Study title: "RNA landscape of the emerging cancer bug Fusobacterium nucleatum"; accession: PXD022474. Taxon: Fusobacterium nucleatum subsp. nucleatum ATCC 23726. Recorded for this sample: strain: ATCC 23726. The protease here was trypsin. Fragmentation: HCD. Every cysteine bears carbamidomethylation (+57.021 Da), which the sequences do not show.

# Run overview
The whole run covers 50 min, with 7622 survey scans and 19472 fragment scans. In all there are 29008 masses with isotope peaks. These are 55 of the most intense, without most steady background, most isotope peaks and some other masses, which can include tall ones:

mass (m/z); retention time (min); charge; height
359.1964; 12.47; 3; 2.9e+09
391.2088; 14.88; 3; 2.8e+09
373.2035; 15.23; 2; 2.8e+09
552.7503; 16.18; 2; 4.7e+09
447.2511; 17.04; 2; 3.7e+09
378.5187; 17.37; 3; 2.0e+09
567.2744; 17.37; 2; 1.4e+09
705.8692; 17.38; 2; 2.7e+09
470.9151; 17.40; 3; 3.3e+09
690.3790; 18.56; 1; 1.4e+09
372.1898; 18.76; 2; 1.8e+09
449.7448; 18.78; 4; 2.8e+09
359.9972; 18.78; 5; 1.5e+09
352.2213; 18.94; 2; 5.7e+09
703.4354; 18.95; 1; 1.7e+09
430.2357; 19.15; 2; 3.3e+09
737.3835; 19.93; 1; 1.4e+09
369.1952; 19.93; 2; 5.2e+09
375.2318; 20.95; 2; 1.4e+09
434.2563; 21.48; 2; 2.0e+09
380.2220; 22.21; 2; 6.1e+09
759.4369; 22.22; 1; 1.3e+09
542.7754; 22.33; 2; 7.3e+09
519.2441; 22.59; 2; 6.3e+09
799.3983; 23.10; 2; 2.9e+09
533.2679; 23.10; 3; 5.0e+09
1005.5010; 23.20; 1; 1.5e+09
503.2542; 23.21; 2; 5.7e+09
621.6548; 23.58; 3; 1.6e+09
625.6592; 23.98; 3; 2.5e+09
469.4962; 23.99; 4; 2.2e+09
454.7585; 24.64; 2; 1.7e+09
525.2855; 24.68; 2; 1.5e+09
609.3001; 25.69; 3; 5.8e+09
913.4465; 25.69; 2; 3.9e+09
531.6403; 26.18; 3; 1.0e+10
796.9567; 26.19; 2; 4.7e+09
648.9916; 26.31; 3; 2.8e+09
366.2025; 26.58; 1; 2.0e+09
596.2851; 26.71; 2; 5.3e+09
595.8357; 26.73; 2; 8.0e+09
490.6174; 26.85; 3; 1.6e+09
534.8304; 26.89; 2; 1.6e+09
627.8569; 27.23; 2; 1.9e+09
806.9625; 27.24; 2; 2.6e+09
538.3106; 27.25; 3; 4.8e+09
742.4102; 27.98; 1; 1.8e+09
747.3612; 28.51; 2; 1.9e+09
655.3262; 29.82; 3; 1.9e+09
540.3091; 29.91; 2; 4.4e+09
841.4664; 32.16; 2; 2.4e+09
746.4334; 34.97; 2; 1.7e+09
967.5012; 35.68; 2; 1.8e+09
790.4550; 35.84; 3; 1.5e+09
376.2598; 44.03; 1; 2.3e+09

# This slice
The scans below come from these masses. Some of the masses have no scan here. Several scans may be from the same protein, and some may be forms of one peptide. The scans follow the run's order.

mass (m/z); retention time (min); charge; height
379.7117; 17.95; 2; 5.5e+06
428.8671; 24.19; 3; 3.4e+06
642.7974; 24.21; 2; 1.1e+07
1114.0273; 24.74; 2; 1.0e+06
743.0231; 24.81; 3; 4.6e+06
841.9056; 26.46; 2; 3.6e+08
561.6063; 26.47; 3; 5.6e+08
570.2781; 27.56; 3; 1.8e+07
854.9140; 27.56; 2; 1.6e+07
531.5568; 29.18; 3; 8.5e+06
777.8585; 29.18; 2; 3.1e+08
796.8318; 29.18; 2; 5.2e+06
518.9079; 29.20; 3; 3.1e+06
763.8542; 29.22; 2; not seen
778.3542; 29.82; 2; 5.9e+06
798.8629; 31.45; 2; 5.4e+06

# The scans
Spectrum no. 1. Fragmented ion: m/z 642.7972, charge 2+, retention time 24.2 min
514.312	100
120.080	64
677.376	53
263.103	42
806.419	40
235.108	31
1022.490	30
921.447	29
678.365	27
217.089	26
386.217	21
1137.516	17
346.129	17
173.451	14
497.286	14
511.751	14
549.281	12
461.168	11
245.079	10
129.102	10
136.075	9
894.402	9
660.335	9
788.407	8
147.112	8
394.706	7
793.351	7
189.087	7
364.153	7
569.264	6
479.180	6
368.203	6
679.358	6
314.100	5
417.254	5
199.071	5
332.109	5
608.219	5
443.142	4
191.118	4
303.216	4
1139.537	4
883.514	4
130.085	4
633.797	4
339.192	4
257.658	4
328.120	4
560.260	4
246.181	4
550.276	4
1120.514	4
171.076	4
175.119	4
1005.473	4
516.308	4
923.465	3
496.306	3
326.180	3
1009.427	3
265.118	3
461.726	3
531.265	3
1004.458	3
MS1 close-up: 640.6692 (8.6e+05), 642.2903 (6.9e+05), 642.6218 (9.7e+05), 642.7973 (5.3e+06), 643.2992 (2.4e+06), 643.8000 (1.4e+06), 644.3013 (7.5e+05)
Possible sequences:
1. FDTDEYPNRK (99%)
Ion assignments: imm(F) at 120.080, y1-H2O at 129.102, y1-NH3 at 130.085, imm(Y) at 136.075, y1 at 147.112, a2 at 235.108, DE internal at 245.079, b2 at 263.103, y2 at 303.216, DTD-H2O internal at 314.100, DTD internal at 332.109, y5^2 at 339.192, TDE internal at 346.129, b3 at 364.153, PNR internal at 368.203, y6-H2O^2 at 394.706, y3 at 417.254, b4-H2O at 461.168, b4 at 479.180, y4-NH3 at 497.286, y8^2 at 511.751, y4 at 514.312, y9-H2O^2 at 560.260, y9^2 at 569.264, b5 at 608.219, precursor-H2O^2 at 633.797, y5 at 677.376, y6-H2O at 788.407, y6 at 806.419, y7 at 921.447, y8-NH3 at 1005.473, y8 at 1022.490, y9 at 1137.516

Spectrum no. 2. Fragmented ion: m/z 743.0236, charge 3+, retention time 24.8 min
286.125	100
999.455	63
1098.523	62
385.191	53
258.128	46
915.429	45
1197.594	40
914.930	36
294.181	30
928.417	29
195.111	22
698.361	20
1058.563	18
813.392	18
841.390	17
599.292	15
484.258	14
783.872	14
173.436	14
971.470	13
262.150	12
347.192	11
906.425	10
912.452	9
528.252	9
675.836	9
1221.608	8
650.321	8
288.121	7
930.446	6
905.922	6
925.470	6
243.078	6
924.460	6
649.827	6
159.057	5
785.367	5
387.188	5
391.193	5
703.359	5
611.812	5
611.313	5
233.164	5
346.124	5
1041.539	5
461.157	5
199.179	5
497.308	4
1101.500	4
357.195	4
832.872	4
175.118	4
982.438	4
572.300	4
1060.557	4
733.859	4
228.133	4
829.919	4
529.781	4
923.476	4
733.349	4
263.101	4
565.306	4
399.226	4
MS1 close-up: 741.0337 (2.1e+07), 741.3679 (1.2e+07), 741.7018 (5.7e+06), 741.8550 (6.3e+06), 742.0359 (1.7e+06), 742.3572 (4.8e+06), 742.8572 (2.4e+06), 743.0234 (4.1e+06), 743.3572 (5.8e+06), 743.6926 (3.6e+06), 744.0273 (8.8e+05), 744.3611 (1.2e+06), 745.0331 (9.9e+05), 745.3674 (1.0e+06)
Possible sequences:
1. GDIIFDTDEYPNRKTDAEK (99%)
Ion assignments: y3 at 347.192, b4 at 399.226, y9^2 at 529.781, y10^2 at 611.313, y10^2 13C at 611.812, y11^2 at 675.836, y12^2 at 733.349, y13^2 at 783.872, y14-NH3^2 at 832.872, y14^2 at 841.390, y15-H2O^2 at 905.922, y15-NH3^2 at 906.425, y15^2 at 914.930, y15^2 13C at 915.429, y16^2 at 971.470, y9-NH3 at 1041.539, y9 at 1058.563, y10 at 1221.608

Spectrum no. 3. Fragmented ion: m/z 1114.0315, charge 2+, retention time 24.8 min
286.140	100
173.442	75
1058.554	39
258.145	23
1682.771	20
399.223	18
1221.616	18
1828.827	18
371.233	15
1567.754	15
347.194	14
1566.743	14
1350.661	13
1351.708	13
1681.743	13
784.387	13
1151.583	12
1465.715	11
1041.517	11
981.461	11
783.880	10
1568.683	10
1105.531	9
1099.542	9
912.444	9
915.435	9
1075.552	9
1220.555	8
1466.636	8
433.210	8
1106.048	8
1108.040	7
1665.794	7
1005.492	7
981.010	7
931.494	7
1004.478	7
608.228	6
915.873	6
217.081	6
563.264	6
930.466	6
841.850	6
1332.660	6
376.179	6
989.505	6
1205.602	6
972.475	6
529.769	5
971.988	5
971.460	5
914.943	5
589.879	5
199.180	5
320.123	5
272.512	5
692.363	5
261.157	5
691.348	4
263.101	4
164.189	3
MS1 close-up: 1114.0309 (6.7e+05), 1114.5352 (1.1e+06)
The same neutral mass as scan 2, at another charge and at about the same time. Recurring here: that scan's b4, y3, y9, y10, y13^2 and y16^2.
Possible sequences:
1. GDIIFDTDEYPNRKTDAEK (99%)
Ion assignments: DT internal at 217.081, a3 at 258.145, IF internal at 261.157, FD internal at 263.101, b3 at 286.140, y3 at 347.194, b4 at 399.223, y5 at 563.264, y13^2 at 783.880, y13^2 13C at 784.387, y16^2 at 971.460, y9-NH3 at 1041.517, y9 at 1058.554, precursor-NH3^2 at 1105.531, y10 at 1221.616, y11-H2O at 1332.660, y11 at 1350.661, y12 at 1465.715, y13 at 1566.743, y13 13C at 1567.754, y14 at 1681.743, y15 at 1828.827

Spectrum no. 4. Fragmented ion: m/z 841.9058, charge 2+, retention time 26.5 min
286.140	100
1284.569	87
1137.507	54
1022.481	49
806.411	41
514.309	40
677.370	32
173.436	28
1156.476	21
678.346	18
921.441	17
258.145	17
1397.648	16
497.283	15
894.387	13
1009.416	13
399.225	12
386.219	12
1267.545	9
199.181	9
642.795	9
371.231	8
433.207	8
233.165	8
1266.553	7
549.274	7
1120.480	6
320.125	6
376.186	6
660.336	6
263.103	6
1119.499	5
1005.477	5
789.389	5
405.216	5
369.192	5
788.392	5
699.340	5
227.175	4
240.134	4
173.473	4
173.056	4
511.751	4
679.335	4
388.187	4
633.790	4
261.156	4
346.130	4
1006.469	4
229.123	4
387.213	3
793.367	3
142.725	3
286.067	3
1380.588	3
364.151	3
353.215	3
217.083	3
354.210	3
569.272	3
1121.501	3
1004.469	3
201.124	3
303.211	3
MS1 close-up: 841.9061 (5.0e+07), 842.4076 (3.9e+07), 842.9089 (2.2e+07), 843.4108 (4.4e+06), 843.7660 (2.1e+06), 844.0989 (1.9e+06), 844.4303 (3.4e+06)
Against scan 1, the neutral mass is about 398.22 Da heavier. The peaks in common include scan 1's y4, y5, y6, y7, y8, y8^2, y9 and y9^2.
Possible sequences:
1. GDIIFDTDEYPNRK (99%)
Ion assignments: b2 at 173.056, II-CO internal at 199.181, DT internal at 217.083, II internal at 227.175, a3 at 258.145, FD internal at 263.103, b3 at 286.140, y2 at 303.211, FDT internal at 364.151, a4 at 371.231, IFD internal at 376.186, b4 at 399.225, y4-NH3 at 497.283, y8^2 at 511.751, y4 at 514.309, y9^2 at 569.272, y10-H2O^2 at 633.790, y10^2 at 642.795, y5-NH3 at 660.336, y5 at 677.370, y11^2 at 699.340, y6-H2O at 788.392, y6-NH3 at 789.389, y6 at 806.411, y7 at 921.441, y8-H2O at 1004.469, y8-NH3 at 1005.477, y8 at 1022.481, y9-H2O at 1119.499, y9-NH3 at 1120.480, y9 at 1137.507, b11 at 1266.553, y10-NH3 at 1267.545, y10 at 1284.569, b12 at 1380.588, y11 at 1397.648

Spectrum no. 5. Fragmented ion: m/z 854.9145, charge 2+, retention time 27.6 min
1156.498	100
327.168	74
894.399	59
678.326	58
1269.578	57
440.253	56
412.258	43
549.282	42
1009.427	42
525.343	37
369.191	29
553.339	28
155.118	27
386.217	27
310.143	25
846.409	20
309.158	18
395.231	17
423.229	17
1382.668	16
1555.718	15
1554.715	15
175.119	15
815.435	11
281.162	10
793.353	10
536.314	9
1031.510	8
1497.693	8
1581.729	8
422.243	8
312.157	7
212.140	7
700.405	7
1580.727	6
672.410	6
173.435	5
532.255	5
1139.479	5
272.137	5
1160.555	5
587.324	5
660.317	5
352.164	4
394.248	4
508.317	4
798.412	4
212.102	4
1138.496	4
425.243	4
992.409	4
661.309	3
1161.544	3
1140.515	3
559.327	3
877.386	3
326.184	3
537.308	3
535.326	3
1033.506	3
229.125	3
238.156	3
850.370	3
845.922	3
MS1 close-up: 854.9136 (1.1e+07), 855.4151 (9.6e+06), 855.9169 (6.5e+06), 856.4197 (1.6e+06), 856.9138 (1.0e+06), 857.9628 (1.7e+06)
Possible sequences:
1. [Delta:H(2)C(2)]-KGDIIFDTDEYPNR (90%)
Ion assignments: b1 at 155.118, y1 at 175.119, PN internal at 212.102, b2 at 212.140, y2-NH3 at 272.137, b3-H2O at 309.158, b3-NH3 at 310.143, b3 at 327.168, y3-NH3 at 369.191, y3 at 386.217, a4 at 412.258, b4-H2O at 422.243, b4-NH3 at 423.229, b4 at 440.253, a5 at 525.343, y4-NH3 at 532.255, b5-H2O at 535.326, b5-NH3 at 536.314, y4 at 549.282, b5 at 553.339, y5-H2O at 660.317, a6 at 672.410, y5 at 678.326, b6 at 700.405, y6 at 793.353, b7-NH3 at 798.412, b7 at 815.435, precursor-NH3^2 at 846.409, y7 at 894.399, y8-NH3 at 992.409, y8 at 1009.427, b9 at 1031.510, y9-H2O at 1138.496, y9-NH3 at 1139.479, y9 at 1156.498, b10 at 1160.555, y10 at 1269.578, y11 at 1382.668, y12 at 1497.693, y13 at 1554.715, y13 13C at 1555.718

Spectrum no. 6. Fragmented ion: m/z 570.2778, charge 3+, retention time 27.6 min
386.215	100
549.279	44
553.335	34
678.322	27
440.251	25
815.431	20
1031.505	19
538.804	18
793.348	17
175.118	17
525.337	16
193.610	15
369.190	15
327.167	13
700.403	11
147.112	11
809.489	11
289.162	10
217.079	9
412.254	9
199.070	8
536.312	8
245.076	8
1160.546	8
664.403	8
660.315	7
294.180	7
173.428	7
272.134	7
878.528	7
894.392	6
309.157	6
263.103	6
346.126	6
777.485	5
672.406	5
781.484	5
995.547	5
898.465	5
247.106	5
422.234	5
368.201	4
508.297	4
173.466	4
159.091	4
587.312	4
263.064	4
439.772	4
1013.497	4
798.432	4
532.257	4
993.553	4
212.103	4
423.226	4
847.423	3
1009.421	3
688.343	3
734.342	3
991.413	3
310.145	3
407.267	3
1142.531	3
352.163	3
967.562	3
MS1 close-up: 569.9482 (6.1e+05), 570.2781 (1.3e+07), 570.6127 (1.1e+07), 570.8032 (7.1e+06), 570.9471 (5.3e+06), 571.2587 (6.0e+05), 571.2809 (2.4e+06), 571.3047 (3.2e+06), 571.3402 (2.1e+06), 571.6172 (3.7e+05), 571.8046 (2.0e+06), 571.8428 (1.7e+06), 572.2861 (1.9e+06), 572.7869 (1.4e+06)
The same neutral mass as scan 5, at another charge and at about the same time. The peaks in common include scan 5's b10, y1, y3, y4, y5, y6, y7 and y8.
Possible sequences:
1. [Delta:H(2)C(2)]-KGDIIFDTDEYPNR (90%)
Ion assignments: y1 at 175.118, y3^2 at 193.610, PN internal at 212.103, DE internal at 245.076, FD internal at 263.103, y2-NH3 at 272.134, y2 at 289.162, b3-H2O at 309.157, b3 at 327.167, TDE internal at 346.126, y3-H2O at 368.201, y3-NH3 at 369.190, y3 at 386.215, a4 at 412.254, b4-NH3 at 423.226, b4 at 440.251, a5 at 525.337, y4-NH3 at 532.257, b5-NH3 at 536.312, y4 at 549.279, b5 at 553.335, y5-H2O at 660.315, a6 at 672.406, y5 at 678.322, b6 at 700.403, y6 at 793.348, b7 at 815.431, y7 at 894.392, b8-H2O at 898.465, y8-H2O at 991.413, y8 at 1009.421, b9-H2O at 1013.497, b9 at 1031.505, b10-H2O at 1142.531, b10 at 1160.546

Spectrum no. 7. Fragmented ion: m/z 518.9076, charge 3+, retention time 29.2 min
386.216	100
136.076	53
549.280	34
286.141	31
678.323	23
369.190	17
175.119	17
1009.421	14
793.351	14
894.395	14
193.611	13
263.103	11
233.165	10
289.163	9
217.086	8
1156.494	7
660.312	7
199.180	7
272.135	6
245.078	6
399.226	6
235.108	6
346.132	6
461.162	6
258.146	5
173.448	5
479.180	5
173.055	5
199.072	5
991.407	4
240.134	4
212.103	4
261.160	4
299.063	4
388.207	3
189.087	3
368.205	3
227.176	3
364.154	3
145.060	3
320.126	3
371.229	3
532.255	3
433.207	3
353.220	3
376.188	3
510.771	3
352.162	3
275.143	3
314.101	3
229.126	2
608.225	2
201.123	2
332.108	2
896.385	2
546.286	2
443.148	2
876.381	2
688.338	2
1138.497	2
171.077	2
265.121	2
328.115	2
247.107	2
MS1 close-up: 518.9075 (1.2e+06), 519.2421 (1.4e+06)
Relative to scan 4, the neutral mass is about 128.10 Da lighter. Shared peaks include that scan's b2, b3 and b4. Shifted by that mass: scan 4's y2 to 175.119 (y1 here), y4 to 386.216 (y3 here), y5 to 549.280 (y4 here), y6 to 678.323 (y5 here), y7 to 793.351 (y6 here).
Possible sequences:
1. GDIIFDTDEYPNR (99%)
Ion assignments: imm(Y) at 136.076, a2 at 145.060, b2 at 173.055, y1 at 175.119, y3^2 at 193.611, II-CO internal at 199.180, PN internal at 212.103, II internal at 227.176, IF-CO internal at 233.165, FD-CO internal at 235.108, DE internal at 245.078, a3 at 258.146, IF internal at 261.160, FD internal at 263.103, y2-NH3 at 272.135, y4^2 at 275.143, b3 at 286.141, y2 at 289.163, DTD-H2O internal at 314.101, DTD internal at 332.108, FDT internal at 364.154, y3-H2O at 368.205, y3-NH3 at 369.190, a4 at 371.229, IFD internal at 376.188, y3 at 386.216, b4 at 399.226, FDTD internal at 479.180, y4-NH3 at 532.255, b5 at 546.286, y4 at 549.280, y5-H2O at 660.312, y5 at 678.323, y6 at 793.351, y7-H2O at 876.381, y7 at 894.395, y8-H2O at 991.407, y8 at 1009.421, y9-H2O at 1138.497, y9 at 1156.494

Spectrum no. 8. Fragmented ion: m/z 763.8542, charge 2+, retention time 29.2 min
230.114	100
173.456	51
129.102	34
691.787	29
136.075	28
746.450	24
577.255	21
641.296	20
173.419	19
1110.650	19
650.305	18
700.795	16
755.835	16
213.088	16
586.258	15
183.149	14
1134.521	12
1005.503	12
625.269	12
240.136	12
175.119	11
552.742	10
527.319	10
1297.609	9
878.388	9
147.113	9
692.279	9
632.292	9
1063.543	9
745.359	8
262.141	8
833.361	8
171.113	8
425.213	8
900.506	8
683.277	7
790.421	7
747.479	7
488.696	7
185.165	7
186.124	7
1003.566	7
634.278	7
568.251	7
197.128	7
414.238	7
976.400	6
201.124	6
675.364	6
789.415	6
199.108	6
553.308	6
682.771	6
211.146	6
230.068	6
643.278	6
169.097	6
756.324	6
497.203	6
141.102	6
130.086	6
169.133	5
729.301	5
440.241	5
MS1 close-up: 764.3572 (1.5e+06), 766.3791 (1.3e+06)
Possible sequences:
1. KGDIIFDTDEYPN (99%)
Ion assignments: imm(Y) at 136.075, b2-NH3 at 169.097, b2 at 186.124, y2-NH3 at 213.088, y2 at 230.114, b4 at 414.238, b5 at 527.319, b7 at 789.415, b9 at 1005.503, b10 at 1134.521, b11 at 1297.609

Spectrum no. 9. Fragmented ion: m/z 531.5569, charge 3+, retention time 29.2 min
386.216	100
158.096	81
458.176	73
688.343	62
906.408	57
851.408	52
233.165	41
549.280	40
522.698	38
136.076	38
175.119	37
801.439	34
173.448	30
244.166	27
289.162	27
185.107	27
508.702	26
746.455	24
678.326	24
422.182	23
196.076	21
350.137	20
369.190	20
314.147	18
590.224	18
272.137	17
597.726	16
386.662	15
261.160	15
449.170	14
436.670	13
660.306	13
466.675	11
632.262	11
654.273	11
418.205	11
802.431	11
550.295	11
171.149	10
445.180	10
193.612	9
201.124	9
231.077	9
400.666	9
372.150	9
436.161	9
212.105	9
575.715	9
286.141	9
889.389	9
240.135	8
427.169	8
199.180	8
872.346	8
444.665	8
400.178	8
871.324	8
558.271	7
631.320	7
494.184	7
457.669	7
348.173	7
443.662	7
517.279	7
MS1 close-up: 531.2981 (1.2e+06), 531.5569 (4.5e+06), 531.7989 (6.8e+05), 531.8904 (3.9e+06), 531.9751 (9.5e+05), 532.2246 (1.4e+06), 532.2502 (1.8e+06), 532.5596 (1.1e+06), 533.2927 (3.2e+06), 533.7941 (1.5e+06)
Relative to scan 7, this peptide measures about 37.95 Da heavier. The peaks in common include that scan's b3, y1, y2, y3, y3^2, y4 and y5.
Possible sequences:
1. GDIIFDTDEYPNR + a calcium ion in place of two protons (+37.947 Da) (site open) (90%)
Ion assignments: imm(Y) at 136.076, y1 at 175.119, y3^2 at 193.612, y2-NH3 at 272.137, b3 at 286.141, y2 at 289.162, y3-NH3 at 369.190, y3 at 386.216, y7-H2O^2 at 457.669, y7^2 at 466.675, y4 at 549.280, y9^2 at 597.726, y10^2 at 654.273, y5-H2O at 660.306, y5 at 678.326

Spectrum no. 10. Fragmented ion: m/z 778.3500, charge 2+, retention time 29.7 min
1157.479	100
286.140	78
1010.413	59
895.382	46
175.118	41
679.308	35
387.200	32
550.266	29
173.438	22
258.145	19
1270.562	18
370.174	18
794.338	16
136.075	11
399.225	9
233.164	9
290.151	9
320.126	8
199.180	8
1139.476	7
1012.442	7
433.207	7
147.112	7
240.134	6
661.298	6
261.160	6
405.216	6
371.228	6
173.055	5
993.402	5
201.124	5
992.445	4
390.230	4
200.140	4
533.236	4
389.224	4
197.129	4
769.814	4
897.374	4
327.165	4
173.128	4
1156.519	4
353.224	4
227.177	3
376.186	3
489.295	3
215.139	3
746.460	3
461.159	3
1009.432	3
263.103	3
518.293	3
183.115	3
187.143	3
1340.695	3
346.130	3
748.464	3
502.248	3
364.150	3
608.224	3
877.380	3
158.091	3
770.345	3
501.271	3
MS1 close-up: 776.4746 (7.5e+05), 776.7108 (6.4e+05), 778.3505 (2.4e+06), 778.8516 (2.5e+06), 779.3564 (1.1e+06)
Against scan 7, the neutral mass is about 0.98 Da heavier. The peaks in common include scan 7's b2, b3, b4 and y1. Shifted by that mass: that scan's y2 to 290.151, y3 to 387.200, y4 to 550.266, y5 to 679.308, y6 to 794.338.
Possible sequences:
1. GDIIFDTDEYPN[Deamidated]R (99%)
Ion assignments: imm(Y) at 136.075, y1-NH3 at 158.091, b2 at 173.055, y1 at 175.118, II-CO internal at 199.180, II internal at 227.177, IF-CO internal at 233.164, a3 at 258.145, IF internal at 261.160, FD internal at 263.103, b3 at 286.140, y2 at 290.151, FDT internal at 364.150, y3-NH3 at 370.174, a4 at 371.228, IFD internal at 376.186, y3 at 387.200, b4 at 399.225, y4-NH3 at 533.236, y4 at 550.266, y5-H2O at 661.298, y5 at 679.308, y6 at 794.338, y7 at 895.382, y8 at 1010.413, y9-H2O at 1139.476, y9 at 1157.479, y10 at 1270.562

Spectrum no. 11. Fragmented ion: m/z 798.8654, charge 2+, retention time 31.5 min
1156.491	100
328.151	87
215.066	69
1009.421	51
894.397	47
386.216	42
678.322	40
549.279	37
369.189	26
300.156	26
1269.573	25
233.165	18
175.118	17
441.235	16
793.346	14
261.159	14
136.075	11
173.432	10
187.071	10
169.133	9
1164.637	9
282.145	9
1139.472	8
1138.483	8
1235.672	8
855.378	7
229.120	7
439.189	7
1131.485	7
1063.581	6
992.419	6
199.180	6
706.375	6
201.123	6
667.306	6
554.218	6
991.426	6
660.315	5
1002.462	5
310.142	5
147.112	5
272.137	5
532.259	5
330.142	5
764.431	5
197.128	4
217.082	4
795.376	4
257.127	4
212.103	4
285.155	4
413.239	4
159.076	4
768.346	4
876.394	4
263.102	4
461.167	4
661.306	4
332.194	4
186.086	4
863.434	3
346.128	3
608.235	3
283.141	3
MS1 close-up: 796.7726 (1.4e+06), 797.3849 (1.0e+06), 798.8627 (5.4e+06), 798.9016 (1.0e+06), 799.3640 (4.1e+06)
Relative to scan 7, the neutral mass is about 42.02 Da heavier. Shared peaks include scan 7's y1, y3, y4, y5, y6, y7, y8 and y9. Shifted by that mass: scan 7's b2 to 215.066, b3 to 328.151, b4 to 441.235.
Possible sequences:
1. [Acetyl]-GDIIFDTDEYPNR (90%)
Ion assignments: imm(Y) at 136.075, y1 at 175.118, a2 at 187.071, DI-CO internal at 201.123, PN internal at 212.103, b2 at 215.066, DT internal at 217.082, DI internal at 229.120, IF-CO internal at 233.165, IF internal at 261.159, FD internal at 263.102, y2-NH3 at 272.137, a3 at 300.156, b3-H2O at 310.142, b3 at 328.151, y3-NH3 at 369.189, y3 at 386.216, a4 at 413.239, y7-NH3^2 at 439.189, b4 at 441.235, y4 at 549.279, y5-H2O at 660.315, y5 at 678.322, y6 at 793.346, y7-H2O at 876.394, y7 at 894.397, y8 at 1009.421, y9-H2O at 1138.483, y9-NH3 at 1139.472, y9 at 1156.491, y10 at 1269.573

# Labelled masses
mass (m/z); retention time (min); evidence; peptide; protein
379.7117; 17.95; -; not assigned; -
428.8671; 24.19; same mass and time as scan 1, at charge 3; FDTDEYPNRK; atoB
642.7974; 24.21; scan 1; FDTDEYPNRK; atoB
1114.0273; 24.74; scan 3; GDIIFDTDEYPNRKTDAEK; atoB
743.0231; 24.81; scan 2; GDIIFDTDEYPNRKTDAEK; atoB
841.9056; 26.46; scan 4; GDIIFDTDEYPNRK; atoB
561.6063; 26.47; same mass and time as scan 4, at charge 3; GDIIFDTDEYPNRK; atoB
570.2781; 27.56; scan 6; [Delta:H(2)C(2)]-KGDIIFDTDEYPNR; atoB
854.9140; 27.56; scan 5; [Delta:H(2)C(2)]-KGDIIFDTDEYPNR; atoB
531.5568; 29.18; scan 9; GDIIFDTDEYPNR plus a calcium ion in place of two protons (+37.947 Da), site not determined; atoB
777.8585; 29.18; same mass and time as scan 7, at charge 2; GDIIFDTDEYPNR; atoB
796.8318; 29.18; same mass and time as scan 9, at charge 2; GDIIFDTDEYPNR with a calcium ion in place of two protons (+37.947 Da) (unlocalised); atoB
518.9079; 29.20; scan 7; GDIIFDTDEYPNR; atoB
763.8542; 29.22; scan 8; KGDIIFDTDEYPN; atoB
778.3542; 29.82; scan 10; GDIIFDTDEYPN[Deamidated]R; atoB
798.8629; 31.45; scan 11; [Acetyl]-GDIIFDTDEYPNR; atoB

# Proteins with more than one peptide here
- Scans 1, 2, 3, 4, 5, 6, 7, 8, 9, 10 and 11: 6 peptides of Acetyl-CoA C-acetyltransferase (atoB, D5RE94). These scans cover residues 209-228 of its 402 residues.